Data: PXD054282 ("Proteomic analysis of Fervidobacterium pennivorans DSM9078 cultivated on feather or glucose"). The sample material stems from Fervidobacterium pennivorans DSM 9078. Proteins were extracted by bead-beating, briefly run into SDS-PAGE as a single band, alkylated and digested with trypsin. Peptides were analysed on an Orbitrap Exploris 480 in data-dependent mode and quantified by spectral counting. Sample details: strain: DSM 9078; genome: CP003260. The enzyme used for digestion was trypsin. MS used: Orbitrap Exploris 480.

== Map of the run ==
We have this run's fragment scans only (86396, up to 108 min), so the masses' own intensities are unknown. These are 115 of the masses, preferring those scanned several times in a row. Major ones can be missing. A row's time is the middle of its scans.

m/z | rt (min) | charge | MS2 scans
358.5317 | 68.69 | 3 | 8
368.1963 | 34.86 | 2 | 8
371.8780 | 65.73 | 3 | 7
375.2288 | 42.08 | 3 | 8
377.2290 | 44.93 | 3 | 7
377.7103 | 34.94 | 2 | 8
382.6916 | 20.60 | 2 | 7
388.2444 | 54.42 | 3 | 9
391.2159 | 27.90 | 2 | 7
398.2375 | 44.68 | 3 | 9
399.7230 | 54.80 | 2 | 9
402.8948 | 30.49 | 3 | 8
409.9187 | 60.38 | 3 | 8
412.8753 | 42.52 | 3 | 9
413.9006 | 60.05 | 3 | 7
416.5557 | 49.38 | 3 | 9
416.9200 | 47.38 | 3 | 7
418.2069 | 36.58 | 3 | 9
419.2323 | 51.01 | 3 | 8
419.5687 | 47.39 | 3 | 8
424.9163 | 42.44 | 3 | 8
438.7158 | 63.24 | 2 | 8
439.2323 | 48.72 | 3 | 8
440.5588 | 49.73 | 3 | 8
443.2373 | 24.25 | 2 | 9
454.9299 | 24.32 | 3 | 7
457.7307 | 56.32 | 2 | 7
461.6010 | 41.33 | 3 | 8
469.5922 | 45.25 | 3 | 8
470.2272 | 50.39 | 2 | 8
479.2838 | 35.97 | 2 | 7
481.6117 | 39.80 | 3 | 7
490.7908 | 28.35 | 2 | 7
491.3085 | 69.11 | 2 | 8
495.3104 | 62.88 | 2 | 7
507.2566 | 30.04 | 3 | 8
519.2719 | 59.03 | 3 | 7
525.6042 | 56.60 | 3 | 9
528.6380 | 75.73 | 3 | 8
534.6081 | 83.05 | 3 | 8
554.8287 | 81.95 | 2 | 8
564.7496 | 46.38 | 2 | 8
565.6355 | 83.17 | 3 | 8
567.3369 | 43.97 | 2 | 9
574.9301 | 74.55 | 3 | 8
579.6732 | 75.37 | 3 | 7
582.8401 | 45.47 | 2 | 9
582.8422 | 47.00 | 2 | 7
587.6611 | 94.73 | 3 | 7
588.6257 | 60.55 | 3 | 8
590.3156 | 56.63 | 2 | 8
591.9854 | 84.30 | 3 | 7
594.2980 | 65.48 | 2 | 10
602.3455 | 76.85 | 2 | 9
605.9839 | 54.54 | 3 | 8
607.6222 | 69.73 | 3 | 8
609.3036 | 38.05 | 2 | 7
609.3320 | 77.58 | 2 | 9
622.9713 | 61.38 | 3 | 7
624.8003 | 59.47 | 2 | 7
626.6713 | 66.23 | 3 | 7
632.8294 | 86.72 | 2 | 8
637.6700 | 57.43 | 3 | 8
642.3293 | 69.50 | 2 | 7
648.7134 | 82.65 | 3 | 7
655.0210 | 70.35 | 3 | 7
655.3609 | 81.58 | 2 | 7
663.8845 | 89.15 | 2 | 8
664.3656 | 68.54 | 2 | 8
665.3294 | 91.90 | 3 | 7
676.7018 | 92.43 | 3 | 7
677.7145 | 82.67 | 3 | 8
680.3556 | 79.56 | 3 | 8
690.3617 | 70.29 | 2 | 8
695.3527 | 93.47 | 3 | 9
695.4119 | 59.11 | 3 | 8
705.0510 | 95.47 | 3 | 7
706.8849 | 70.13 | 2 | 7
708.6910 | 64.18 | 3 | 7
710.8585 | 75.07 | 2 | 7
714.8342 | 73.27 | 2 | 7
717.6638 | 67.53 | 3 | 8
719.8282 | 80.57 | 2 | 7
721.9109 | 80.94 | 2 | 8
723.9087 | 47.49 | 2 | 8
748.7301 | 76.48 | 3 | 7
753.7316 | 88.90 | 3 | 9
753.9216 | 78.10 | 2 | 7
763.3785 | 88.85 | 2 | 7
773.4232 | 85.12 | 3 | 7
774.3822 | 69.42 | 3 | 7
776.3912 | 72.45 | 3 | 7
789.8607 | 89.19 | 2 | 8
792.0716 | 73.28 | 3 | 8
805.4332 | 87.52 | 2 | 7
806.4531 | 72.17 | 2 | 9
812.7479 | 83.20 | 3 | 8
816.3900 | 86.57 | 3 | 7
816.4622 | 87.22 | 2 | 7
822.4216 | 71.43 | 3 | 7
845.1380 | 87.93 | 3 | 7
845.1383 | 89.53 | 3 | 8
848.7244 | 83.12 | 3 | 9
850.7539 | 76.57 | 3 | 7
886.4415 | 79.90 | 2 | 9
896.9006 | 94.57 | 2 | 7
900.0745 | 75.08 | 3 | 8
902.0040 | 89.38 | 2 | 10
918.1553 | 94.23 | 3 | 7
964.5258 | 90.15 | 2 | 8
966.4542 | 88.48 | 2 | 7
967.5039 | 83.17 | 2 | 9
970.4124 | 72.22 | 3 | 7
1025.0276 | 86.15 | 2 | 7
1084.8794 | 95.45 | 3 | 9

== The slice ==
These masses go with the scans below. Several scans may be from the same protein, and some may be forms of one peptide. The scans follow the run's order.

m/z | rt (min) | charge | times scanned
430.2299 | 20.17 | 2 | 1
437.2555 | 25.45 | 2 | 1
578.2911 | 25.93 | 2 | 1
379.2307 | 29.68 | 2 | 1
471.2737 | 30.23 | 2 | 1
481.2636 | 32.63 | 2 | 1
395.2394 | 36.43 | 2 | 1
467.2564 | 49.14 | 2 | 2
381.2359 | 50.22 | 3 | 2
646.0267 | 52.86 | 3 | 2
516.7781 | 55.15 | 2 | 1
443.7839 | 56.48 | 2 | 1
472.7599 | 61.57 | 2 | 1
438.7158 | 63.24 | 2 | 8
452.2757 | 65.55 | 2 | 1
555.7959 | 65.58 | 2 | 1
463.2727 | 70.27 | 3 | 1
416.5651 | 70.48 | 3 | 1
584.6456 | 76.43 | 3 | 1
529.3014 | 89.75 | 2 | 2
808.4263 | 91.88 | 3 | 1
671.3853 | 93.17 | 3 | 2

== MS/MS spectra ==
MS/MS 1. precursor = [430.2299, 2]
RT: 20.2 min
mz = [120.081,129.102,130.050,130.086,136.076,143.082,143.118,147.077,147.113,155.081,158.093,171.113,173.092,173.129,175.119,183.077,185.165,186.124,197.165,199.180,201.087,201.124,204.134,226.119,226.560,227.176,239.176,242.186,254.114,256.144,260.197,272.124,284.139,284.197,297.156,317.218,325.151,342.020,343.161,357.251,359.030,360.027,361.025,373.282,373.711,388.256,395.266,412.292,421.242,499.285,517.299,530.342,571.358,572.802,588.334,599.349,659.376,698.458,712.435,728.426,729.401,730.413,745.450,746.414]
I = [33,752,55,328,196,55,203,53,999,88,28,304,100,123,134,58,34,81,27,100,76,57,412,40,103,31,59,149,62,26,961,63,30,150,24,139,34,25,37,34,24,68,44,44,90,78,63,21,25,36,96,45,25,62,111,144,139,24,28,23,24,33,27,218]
Marked peaks:
y1 147.113
y2 204.134
y3 317.218
y4 388.256
y5 517.299
y6 588.334
y7 659.376
y8 730.413
b2 201.087
b3 272.124
b4 343.161
y1-H2O 129.102
y1-NH3 130.086
y2-H2O 186.124
y5-H2O 499.285
b2-H2O 183.077
b3-H2O 254.114
b4-H2O 325.151
a2 173.092
Interpretation: EAAAEALGK - firm

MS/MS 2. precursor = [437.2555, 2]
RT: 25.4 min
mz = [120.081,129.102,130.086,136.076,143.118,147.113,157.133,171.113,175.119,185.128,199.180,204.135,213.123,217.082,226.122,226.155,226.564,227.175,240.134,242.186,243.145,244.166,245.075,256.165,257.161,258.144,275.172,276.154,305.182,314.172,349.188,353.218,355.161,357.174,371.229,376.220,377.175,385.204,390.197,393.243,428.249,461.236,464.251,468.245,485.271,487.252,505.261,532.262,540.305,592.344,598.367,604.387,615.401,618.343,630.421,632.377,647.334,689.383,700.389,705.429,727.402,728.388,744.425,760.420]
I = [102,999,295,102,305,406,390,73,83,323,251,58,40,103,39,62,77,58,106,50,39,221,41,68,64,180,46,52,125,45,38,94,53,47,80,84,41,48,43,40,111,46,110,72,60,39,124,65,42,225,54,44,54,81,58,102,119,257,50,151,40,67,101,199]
Marked peaks:
y1 147.113
y2 204.135
y3 305.182
y4 376.220
y5 505.261
y6 618.343
y7 689.383
y8 760.420
b2 185.128
b3 256.165
b8 727.402
y1-H2O 129.102
y1-NH3 130.086
y5-H2O 487.252
a2 157.133
p-H2O 2+ 428.249
internal AIE 314.172
Interpretation: LAAIEATGK - firm

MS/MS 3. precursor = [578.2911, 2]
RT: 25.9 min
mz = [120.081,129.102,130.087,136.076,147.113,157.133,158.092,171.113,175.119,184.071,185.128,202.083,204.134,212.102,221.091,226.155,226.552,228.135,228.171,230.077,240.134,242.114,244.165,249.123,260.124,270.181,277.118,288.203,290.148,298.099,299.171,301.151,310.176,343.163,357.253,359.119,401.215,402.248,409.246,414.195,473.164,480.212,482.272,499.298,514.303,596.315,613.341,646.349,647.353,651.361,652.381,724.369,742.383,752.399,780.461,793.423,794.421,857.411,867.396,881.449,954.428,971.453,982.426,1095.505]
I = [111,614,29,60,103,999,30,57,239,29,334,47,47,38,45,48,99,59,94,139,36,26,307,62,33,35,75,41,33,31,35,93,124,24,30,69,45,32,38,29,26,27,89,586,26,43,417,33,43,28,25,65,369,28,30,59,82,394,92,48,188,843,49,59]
Marked peaks:
y1 175.119
y2 288.203
y3 402.248
y4 499.298
y5 613.341
y6 742.383
y7 857.411
y8 971.453
b2 185.128
b3 299.171
b4 414.195
y1-NH3 158.092
y4-NH3 482.272
y5-NH3 596.315
y6-H2O 724.369
y8-NH3 954.428
a2 157.133
internal ND-CO 202.083
internal NP 212.102
internal LN 228.135
internal ND 230.077
internal LND 343.163
internal NDE 359.119
internal NDEN 473.164
Interpretation: ALNDENPNIR - firm

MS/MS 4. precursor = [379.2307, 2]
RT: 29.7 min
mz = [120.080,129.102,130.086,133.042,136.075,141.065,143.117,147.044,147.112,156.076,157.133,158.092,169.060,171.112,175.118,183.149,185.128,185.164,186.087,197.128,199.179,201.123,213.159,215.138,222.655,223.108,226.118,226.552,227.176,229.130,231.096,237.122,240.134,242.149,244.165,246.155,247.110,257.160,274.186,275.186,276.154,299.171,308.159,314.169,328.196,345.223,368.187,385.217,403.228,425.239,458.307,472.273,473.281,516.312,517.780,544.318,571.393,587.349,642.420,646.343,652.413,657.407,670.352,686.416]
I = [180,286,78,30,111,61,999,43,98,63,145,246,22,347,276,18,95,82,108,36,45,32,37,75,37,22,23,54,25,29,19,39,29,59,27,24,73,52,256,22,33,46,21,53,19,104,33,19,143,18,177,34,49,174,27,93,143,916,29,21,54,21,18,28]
Marked peaks:
y1 175.118
y2 274.186
y3 403.228
y4 516.312
y5 587.349
y6 686.416
b2 171.112
b3 242.149
y1-NH3 158.092
y2-NH3 257.160
y3-H2O 385.217
a2 143.117
internal AI-CO 157.133
internal AI 185.128
internal AIE 314.169
Interpretation: AVAIEVR - good

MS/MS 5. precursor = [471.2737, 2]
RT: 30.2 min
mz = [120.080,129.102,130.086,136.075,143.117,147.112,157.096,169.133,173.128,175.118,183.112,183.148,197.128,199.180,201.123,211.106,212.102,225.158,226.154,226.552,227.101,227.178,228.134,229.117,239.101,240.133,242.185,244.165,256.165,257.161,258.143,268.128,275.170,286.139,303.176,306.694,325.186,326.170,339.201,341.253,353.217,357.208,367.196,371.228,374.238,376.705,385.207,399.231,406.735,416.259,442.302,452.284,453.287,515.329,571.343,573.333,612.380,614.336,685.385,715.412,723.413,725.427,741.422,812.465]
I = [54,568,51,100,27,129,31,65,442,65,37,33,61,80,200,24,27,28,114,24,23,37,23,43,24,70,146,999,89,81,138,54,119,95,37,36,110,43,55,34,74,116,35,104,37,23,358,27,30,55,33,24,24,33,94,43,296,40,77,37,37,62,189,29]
Marked peaks:
y1 175.118
y2 303.176
y3 416.259
y4 515.329
y5 612.380
y5 2+ 306.694
y6 741.422
b2 201.123
y3-NH3 399.231
y6-H2O 723.413
b2-H2O 183.112
a2 173.128
internal VEP 326.170
Interpretation: TVEPVLQR - firm

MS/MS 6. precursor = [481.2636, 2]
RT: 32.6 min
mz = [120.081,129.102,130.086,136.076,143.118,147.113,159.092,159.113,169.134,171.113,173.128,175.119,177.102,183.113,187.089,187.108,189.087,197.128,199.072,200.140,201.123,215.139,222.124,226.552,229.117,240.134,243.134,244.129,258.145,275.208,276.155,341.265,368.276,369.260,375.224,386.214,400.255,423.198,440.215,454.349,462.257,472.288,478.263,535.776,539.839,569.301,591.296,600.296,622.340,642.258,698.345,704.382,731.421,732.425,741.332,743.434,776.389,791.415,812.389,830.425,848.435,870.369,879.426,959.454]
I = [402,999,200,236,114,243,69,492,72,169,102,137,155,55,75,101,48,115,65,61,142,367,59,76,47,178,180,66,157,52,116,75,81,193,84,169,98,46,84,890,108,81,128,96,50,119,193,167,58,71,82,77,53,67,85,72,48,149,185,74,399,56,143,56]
Marked peaks:
y1 147.113
y2 276.155
y3 375.224
y4 462.257
y5 591.296
y6 704.382
y7 791.415
y8 848.435
b2 171.113
b3 258.145
y1-H2O 129.102
y1-NH3 130.086
y8-H2O 830.425
b3-H2O 240.134
a2 143.118
Interpretation: LGSLESVEK - firm

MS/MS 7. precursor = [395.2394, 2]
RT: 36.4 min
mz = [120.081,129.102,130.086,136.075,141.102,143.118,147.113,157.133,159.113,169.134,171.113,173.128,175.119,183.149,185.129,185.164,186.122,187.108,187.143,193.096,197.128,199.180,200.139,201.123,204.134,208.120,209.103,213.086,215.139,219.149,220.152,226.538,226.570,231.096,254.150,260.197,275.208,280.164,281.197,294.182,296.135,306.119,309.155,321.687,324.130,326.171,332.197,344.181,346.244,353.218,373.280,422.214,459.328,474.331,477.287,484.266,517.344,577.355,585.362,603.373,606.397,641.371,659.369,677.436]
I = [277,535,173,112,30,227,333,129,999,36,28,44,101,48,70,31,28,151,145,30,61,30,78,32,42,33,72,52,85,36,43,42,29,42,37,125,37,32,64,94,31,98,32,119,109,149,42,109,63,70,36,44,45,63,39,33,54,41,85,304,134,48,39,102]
Marked peaks:
y1 147.113
y2 260.197
y3 373.280
y4 474.331
y5 603.373
b2 187.108
y1-H2O 129.102
y1-NH3 130.086
y5-H2O 585.362
a2 159.113
internal ETL-H2O 326.171
internal ETL 344.181
Interpretation: SVETLIK - firm

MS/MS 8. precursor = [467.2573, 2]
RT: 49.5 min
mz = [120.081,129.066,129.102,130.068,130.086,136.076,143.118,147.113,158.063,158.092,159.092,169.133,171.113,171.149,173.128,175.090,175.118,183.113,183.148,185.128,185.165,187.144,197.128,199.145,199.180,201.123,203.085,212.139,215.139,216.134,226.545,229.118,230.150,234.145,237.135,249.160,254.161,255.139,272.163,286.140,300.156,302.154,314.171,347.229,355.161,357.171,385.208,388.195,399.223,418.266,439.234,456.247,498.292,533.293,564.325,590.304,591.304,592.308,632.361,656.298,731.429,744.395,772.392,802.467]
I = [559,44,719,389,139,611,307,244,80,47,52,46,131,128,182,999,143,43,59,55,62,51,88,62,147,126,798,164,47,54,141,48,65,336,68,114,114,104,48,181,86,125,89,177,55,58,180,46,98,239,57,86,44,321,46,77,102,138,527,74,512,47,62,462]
Marked peaks:
y1 147.113
y2 234.145
y3 347.229
y4 418.266
y5 533.293
y6 632.361
y7 731.429
y8 802.467
b2 203.085
b3 302.154
y1-H2O 129.102
y1-NH3 130.086
y2-H2O 216.134
y4-NH3 2+ 201.123
a2 175.090
internal AV-CO 143.118
internal AV 171.113
internal VV-CO 171.149
internal AL 185.128
internal VV 199.145
internal VDA 286.140
internal DAL 300.156
internal VVD 314.171
internal AVVD 385.208
internal VDAL 399.223
Interpretation: MAVVDALSK - firm

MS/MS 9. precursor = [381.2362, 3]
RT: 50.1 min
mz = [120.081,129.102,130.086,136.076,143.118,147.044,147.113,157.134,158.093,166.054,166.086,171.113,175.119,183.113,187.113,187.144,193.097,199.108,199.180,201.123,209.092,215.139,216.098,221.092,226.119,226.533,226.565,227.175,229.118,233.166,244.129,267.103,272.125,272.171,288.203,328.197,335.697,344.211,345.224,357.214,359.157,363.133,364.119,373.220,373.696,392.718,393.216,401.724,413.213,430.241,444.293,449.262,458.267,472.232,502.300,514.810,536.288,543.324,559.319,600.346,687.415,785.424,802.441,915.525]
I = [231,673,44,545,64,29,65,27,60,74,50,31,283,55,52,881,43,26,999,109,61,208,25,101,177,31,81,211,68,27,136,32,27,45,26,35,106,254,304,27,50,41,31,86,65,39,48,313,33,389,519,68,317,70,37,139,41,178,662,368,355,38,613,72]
Marked peaks:
y1 175.119
y2 288.203
y3 345.224
y4 444.293
y5 559.319
y6 687.415
y6 2+ 344.211
y7 802.441
y7 2+ 401.724
y8 915.525
y8 2+ 458.267
y9 2+ 514.810
b2 227.175
y1-NH3 158.093
y3-NH3 328.197
y6-NH3 2+ 335.697
y7-H2O 2+ 392.718
y7-NH3 2+ 393.216
y8-H2O 2+ 449.262
a2 199.180
internal GI-CO 143.118
internal GI 171.113
internal LD-CO 201.123
internal LD 229.118
internal DK 244.129
internal DVG 272.125
internal LDK 357.214
internal DKD 359.157
Interpretation: LLLDKDVGIR - firm

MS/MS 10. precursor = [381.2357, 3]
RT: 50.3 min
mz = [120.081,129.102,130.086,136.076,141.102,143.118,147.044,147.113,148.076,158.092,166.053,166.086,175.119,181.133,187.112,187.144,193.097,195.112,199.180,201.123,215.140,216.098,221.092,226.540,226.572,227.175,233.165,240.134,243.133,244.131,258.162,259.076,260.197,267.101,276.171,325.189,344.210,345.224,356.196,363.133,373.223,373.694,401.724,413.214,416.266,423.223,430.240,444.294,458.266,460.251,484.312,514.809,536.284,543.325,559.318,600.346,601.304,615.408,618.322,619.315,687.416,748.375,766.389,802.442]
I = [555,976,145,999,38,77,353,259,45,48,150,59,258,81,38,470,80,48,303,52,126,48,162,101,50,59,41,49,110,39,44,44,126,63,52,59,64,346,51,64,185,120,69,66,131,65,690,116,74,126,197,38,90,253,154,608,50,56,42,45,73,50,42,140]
The same precursor as scan 9 and at about the same time. Shared peaks include scan 9's y4, y5, y6, y6 2+, y7, y7 2+, y8 2+ and y9 2+.
Marked peaks:
y1 175.119
y3 345.224
y4 444.294
y5 559.318
y6 687.416
y6 2+ 344.210
y7 802.442
y7 2+ 401.724
y8 2+ 458.266
y9 2+ 514.809
b2 227.175
y1-NH3 158.092
a2 199.180
Interpretation: LLLDKDVGIR - firm

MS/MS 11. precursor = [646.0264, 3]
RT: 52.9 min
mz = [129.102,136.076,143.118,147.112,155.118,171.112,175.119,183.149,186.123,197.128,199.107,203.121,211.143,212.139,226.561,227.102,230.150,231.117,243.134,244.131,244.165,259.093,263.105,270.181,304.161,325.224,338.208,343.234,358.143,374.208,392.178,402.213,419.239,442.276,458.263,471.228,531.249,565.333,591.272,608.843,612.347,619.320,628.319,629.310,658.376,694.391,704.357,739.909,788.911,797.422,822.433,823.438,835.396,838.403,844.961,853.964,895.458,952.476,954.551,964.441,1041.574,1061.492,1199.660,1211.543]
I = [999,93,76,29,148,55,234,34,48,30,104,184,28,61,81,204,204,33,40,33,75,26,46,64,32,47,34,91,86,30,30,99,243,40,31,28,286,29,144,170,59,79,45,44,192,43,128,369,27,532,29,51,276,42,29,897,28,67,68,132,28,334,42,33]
Marked peaks: none made
Interpretation: unknown
A peptide near this m/z would explain some peaks: VMPEMLSAEER/2 at m/z 646.30, with y1 175.119, b2 231.117, y2 304.161, y5 591.272, y6 704.357, y7 835.396, y8 964.441, y9 1061.492

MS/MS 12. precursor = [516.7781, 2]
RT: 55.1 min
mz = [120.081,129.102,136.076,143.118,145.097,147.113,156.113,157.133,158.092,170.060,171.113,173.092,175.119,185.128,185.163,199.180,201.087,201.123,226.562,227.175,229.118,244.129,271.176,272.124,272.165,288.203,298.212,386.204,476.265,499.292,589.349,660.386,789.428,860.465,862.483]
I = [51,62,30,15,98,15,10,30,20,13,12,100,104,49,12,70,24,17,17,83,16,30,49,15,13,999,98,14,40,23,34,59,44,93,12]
Marked peaks:
y1 175.119
y4 476.265
y5 589.349
y6 660.386
y7 789.428
y8 860.465
b2 173.092
b3 244.129
y1-NH3 158.092
a2 145.097
internal AAE 272.124
Interpretation: TAAEALGLMR - firm

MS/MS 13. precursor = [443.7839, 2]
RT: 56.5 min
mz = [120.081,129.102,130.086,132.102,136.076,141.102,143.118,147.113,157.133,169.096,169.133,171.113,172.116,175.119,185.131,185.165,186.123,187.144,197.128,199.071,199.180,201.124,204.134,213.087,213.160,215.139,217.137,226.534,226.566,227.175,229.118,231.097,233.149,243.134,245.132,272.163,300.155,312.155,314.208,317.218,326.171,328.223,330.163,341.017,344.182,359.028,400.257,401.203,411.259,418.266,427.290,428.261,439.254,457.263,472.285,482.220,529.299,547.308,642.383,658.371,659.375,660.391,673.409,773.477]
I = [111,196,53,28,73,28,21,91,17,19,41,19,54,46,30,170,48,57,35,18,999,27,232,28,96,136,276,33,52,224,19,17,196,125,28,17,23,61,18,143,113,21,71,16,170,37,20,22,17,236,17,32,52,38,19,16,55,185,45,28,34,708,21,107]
Marked peaks:
y1 147.113
y2 204.134
y3 317.218
y4 418.266
y5 547.308
y6 660.391
y7 773.477
b2 227.175
y1-H2O 129.102
y1-NH3 130.086
y2-H2O 186.123
y4-H2O 400.257
y4-NH3 2+ 201.124
y5-H2O 529.299
y6-H2O 642.383
a2 199.180
internal LG-CO 143.118
internal LG 171.113
internal TL-CO 187.144
internal TL-H2O 197.128
internal ET-H2O 213.087
internal TL 215.139
internal ET 231.097
internal IE 243.134
internal TLG 272.163
internal IET-H2O 326.171
internal IET 344.182
internal ETLG 401.203
internal IIET 457.263
Interpretation: LIIETLGK - firm

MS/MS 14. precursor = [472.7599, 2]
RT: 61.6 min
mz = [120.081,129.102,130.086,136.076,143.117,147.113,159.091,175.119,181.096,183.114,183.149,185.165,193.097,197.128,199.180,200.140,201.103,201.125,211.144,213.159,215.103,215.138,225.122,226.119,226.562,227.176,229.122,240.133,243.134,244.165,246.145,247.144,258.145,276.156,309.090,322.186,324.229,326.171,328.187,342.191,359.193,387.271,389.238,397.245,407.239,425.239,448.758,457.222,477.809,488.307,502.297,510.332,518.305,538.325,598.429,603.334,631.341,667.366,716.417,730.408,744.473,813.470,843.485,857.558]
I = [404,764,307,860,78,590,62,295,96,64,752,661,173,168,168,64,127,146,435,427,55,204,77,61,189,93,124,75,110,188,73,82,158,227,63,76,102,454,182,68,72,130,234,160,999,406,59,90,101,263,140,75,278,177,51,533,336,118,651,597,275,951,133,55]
Marked peaks:
y1 147.113
y2 276.156
y3 389.238
y4 488.307
y5 603.334
y6 716.417
y7 813.470
y7 2+ 407.239
y1-H2O 129.102
y1-NH3 130.086
y2-H2O 258.145
a2 201.103
internal PLD 326.171
internal LDV 328.187
internal PLDV 425.239
internal PLDVL 538.325
internal PLDVLE 667.366
Interpretation: MPLDVLEK - firm
Apparently also in the isolation window: VLVEDVLR/2 at m/z 471.78, with y1 175.119, b2 213.159, y3 387.271, y4 502.297, y5 631.341, y6 730.408

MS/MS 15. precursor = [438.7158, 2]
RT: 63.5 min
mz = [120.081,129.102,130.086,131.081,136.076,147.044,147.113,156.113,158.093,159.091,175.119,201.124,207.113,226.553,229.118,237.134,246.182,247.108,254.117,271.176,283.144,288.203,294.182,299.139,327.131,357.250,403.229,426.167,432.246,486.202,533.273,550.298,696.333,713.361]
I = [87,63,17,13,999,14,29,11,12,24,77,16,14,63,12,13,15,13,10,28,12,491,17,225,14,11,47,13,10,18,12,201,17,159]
Marked peaks: none made
Interpretation: unassigned

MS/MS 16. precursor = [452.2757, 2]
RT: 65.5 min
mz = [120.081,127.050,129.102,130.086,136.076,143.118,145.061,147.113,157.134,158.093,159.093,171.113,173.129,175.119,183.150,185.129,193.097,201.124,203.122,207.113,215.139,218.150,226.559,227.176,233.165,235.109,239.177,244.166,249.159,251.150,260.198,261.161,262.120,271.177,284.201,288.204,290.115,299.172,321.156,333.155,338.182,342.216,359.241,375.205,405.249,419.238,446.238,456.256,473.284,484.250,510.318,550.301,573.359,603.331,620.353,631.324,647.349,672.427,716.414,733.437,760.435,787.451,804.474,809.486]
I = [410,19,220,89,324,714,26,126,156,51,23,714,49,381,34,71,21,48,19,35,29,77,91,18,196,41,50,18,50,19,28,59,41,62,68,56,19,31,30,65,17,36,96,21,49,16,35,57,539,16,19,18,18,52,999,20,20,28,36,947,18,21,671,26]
Marked peaks:
y1 175.119
y2 288.204
y3 359.241
y4 473.284
y5 620.353
y6 733.437
y7 804.474
b2 171.113
b3 284.201
y1-NH3 158.093
y2-NH3 271.177
y3-NH3 342.216
y4-NH3 456.256
y5-NH3 603.331
y6-NH3 716.414
y7-NH3 787.451
a2 143.118
internal AL-CO 157.134
internal AL 185.129
internal LF-CO 233.165
internal LF 261.161
internal FN 262.120
internal NAL 299.172
internal FNA 333.155
internal LFN 375.205
internal ALFN 446.238
immonium F 120.081
Interpretation: VALFNALR - firm

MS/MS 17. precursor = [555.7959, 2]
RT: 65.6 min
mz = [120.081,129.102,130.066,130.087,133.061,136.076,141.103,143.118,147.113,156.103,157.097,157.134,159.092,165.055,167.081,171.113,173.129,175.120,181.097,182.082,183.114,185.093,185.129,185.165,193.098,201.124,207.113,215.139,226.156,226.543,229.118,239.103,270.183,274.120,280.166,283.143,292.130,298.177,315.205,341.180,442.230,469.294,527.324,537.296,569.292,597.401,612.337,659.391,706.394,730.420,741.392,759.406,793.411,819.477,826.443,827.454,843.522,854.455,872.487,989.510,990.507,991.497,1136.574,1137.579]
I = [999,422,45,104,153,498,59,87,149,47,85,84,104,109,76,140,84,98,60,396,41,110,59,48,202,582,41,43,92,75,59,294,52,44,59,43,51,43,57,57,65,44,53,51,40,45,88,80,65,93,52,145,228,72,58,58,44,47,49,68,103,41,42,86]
Marked peaks:
y1 182.082
y2 239.103
y7 793.411
b2 171.113
b7 759.406
b8 872.487
b7-H2O 741.392
a2 143.118
internal PKD 341.180
internal PKDT 442.230
internal PKDTIG 612.337
immonium F 120.081
immonium Y 136.076
Interpretation: LGFPKDTIGY - firm

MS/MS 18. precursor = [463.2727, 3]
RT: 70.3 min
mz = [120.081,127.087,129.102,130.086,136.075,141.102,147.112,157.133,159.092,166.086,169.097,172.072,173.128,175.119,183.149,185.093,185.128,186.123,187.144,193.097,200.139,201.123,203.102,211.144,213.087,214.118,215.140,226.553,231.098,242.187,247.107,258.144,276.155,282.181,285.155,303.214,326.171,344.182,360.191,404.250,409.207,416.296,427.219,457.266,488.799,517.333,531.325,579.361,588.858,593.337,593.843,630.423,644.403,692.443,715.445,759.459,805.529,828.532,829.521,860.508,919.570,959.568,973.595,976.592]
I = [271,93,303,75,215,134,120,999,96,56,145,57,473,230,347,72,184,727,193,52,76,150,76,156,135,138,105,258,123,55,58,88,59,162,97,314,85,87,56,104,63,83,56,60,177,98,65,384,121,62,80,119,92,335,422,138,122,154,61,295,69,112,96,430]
Marked peaks:
y1 147.112
y2 276.155
y3 404.250
y4 517.333
y5 630.423
y6 759.459
y7 860.508
y8 973.595
b2 185.128
y1-H2O 129.102
y1-NH3 130.086
y2-H2O 258.144
y10-H2O 2+ 593.337
a2 157.133
p-H2O 3+ 457.266
internal IET-H2O 326.171
internal IET 344.182
y10-H2O 2+ isotope 593.843
Interpretation: AIETLTELLKEK - firm

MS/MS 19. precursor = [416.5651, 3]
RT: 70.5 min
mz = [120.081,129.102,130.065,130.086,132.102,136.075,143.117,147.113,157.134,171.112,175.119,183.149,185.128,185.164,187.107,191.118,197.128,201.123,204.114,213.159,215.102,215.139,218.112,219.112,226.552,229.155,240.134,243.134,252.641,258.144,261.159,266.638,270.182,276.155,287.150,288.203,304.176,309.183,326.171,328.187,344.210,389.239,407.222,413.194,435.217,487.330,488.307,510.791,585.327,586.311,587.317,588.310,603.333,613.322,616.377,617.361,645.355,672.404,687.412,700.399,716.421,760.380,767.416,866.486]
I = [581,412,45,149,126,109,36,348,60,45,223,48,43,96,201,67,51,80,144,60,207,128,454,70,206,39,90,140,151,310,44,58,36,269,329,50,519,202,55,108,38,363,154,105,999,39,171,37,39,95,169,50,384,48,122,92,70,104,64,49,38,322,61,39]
Against scan 14, the neutral mass is about 303.17 Da heavier. Shared peaks include scan 14's y1, y2, y3, y4, y5 and y6.
Marked peaks:
y1 147.113
y2 276.155
y3 389.239
y4 488.307
y5 603.333
y6 716.421
b2 304.176
b3 435.217
b3 2+ 218.112
b4 2+ 266.638
b5 645.355
b6 760.380
y1-H2O 129.102
y1-NH3 130.086
y2-H2O 258.144
y5-H2O 585.327
y5-NH3 586.311
b2-NH3 287.150
a3 407.222
a5 617.361
internal VL-CO 185.164
internal DV-CO 187.107
internal VL 213.159
internal DV 215.102
internal LE-CO 215.139
internal LE 243.134
internal PLD 326.171
internal LDV 328.187
immonium F 120.081
Interpretation: FRMPLDVLEK - firm

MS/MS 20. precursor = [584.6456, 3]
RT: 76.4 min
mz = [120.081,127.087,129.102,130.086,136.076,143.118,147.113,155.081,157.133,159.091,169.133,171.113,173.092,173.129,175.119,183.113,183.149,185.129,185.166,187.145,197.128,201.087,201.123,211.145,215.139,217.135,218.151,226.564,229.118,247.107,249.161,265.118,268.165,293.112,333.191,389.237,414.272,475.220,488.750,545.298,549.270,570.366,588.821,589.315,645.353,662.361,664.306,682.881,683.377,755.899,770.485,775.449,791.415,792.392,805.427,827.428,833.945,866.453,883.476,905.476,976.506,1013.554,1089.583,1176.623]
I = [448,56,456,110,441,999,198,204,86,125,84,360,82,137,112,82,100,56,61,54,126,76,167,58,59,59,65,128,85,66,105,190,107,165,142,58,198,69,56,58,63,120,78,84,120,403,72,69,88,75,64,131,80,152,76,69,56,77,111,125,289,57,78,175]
Marked peaks:
y1 147.113
y2 333.191
y4 549.270
y5 664.306
y6 792.392
y7 905.476
y8 976.506
y8 2+ 488.750
y9 1089.583
y9 2+ 545.298
y10 1176.623
y10 2+ 588.821
y11 2+ 645.353
y13 2+ 791.415
b2 171.113
y1-H2O 129.102
y1-NH3 130.086
a2 143.118
internal IA-CO 157.133
internal LS-CO 173.129
internal LS-H2O 183.113
internal IA 185.129
internal LS 201.123
internal VE 229.118
internal EY-CO 265.118
internal EY 293.112
immonium Y 136.076
immonium W 159.091
Interpretation: AVEYLSIALKDSEWK - firm

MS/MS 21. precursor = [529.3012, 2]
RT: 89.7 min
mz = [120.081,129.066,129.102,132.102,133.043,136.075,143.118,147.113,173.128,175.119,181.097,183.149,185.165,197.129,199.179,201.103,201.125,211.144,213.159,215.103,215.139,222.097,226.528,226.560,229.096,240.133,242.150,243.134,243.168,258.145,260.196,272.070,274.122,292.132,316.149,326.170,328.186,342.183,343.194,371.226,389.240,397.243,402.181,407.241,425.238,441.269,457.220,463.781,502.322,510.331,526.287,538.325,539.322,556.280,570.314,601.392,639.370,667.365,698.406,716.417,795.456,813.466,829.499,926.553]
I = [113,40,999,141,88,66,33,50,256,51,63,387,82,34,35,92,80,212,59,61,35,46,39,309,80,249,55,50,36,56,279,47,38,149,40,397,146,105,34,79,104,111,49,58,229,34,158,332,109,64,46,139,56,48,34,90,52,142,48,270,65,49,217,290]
Relative to scan 14, the neutral mass is about 113.08 Da heavier. Shifted by that mass: that scan's y1 to 260.196 (y2 here), y2 to 389.240 (y3 here), y3 to 502.322 (y4 here), y4 to 601.392 (y5 here), y5 to 716.417 (y6 here).
Marked peaks:
y1 132.102
y2 260.196
y3 389.240
y4 502.322
y5 601.392
y6 716.417
y7 829.499
y8 926.553
y8 2+ 463.781
b3 342.183
b5 556.280
y2-NH3 243.168
y3-H2O 371.226
y6-H2O 698.406
a2 201.103
internal PLD 326.170
internal LDV 328.186
internal PLDV 425.238
internal LDVL 441.269
internal PLDVL 538.325
internal PLDVLE 667.365
Interpretation: MPLDVLEKL - firm

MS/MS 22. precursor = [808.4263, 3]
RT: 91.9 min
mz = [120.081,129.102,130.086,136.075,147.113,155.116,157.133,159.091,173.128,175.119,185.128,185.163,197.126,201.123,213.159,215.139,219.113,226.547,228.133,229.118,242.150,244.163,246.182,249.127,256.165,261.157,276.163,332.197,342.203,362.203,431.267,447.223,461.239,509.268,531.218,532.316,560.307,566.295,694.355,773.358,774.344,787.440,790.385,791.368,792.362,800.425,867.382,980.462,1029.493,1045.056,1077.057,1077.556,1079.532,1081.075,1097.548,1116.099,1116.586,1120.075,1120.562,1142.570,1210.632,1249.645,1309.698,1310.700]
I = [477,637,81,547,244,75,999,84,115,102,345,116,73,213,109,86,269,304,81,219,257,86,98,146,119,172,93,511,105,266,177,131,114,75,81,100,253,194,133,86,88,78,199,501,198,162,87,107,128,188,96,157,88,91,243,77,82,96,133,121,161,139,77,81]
Marked peaks: none made
Interpretation: no confident match

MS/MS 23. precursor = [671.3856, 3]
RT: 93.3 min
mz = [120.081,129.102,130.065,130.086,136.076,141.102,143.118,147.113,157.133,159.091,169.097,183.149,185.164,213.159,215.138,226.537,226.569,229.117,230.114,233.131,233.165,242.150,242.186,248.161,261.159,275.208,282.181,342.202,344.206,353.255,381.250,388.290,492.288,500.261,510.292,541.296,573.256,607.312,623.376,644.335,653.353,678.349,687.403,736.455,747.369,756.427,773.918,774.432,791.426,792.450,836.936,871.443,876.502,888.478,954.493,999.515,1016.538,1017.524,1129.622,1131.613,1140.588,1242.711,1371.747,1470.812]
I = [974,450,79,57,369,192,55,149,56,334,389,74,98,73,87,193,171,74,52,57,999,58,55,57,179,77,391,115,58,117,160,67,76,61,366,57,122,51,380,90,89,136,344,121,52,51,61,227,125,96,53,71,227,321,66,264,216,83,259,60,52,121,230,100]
Marked peaks:
y1 147.113
y2 275.208
y3 388.290
y6 687.403
y6 2+ 344.206
y7 774.432
y8 888.478
y9 1016.538
y10 1129.622
y11 1242.711
y12 1371.747
y13 1470.812
y14 2+ 792.450
y16 2+ 876.502
b2 261.159
y1-H2O 129.102
y1-NH3 130.086
y7-H2O 756.427
y8-NH3 871.443
y9-NH3 999.515
y9-NH3 2+ 500.261
a2 233.165
internal PA-CO 141.102
internal PA 169.097
internal LV-CO 185.164
internal LV 213.159
internal VE 229.117
internal LQ 242.150
internal LK 242.186
internal IPA 282.181
internal LVE 342.202
internal PALV 381.250
internal PALVE 510.292
internal PSDLK 541.296
internal PALVEI 623.376
immonium F 120.081
Interpretation: FIPALVEILQNSPSDLKK - firm

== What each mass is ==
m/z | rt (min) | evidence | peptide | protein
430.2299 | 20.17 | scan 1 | EAAAEALGK | HEAT repeat-containing protein (H9UE25)
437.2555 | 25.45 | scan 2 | LAAIEATGK | HEAT repeat-containing protein (H9UE25)
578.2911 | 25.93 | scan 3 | ALNDENPNIR | HEAT repeat-containing protein (H9UE25)
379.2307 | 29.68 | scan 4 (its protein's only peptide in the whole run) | AVAIEVR | ABC-type cobalt transport system, permease component CbiQ (H9UE00) (rests on one peptide)
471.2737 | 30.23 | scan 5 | TVEPVLQR | HEAT repeat-containing protein (H9UE25)
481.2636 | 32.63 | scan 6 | LGSLESVEK | HEAT repeat-containing protein (H9UE25)
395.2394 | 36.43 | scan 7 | SVETLIK | HEAT repeat-containing protein (H9UE25)
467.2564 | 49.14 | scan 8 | MAVVDALSK | HEAT repeat-containing protein (H9UE25)
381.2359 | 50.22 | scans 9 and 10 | LLLDKDVGIR | HEAT repeat-containing protein (H9UE25)
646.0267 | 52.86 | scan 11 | unassigned | -
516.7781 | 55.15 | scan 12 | TAAEALGLMR | HEAT repeat-containing protein (H9UE25)
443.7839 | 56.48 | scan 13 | LIIETLGK | HEAT repeat-containing protein (H9UE25)
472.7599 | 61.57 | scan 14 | MPLDVLEK | Acetamidase/formamidase (H9U9W0)
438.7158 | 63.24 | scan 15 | unassigned | -
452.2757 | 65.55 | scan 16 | VALFNALR | HEAT repeat-containing protein (H9UE25)
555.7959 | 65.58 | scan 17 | LGFPKDTIGY | Acetamidase/formamidase (H9U9W0)
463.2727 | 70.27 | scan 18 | AIETLTELLKEK | HEAT repeat-containing protein (H9UE25)
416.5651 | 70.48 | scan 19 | FRMPLDVLEK | Acetamidase/formamidase (H9U9W0)
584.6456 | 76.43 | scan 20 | AVEYLSIALKDSEWK | HEAT repeat-containing protein (H9UE25)
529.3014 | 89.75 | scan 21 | MPLDVLEKL | Acetamidase/formamidase (H9U9W0)
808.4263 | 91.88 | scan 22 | unassigned | -
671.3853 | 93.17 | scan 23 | FIPALVEILQNSPSDLKK | HEAT repeat-containing protein (H9UE25)

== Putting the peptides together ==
- Scans 1, 2, 3, 5, 6, 7, 8, 9, 10, 12, 13, 16, 18, 20 and 23: 14 peptides of HEAT repeat-containing protein (Ferpe_1712, H9UE25). These scans cover residues 155-180, 207-214, 257-266, 288-297, 312-326, 400-408, 436-443, 453-461, 564-570, 612-620, 675-684, 705-713 and 816-827 of its 1561 residues.
- Scans 14, 17, 19 and 21: 4 peptides of Acetamidase/formamidase (Ferpe_0150, H9U9W0). These scans cover residues 286-305 of its 305 residues.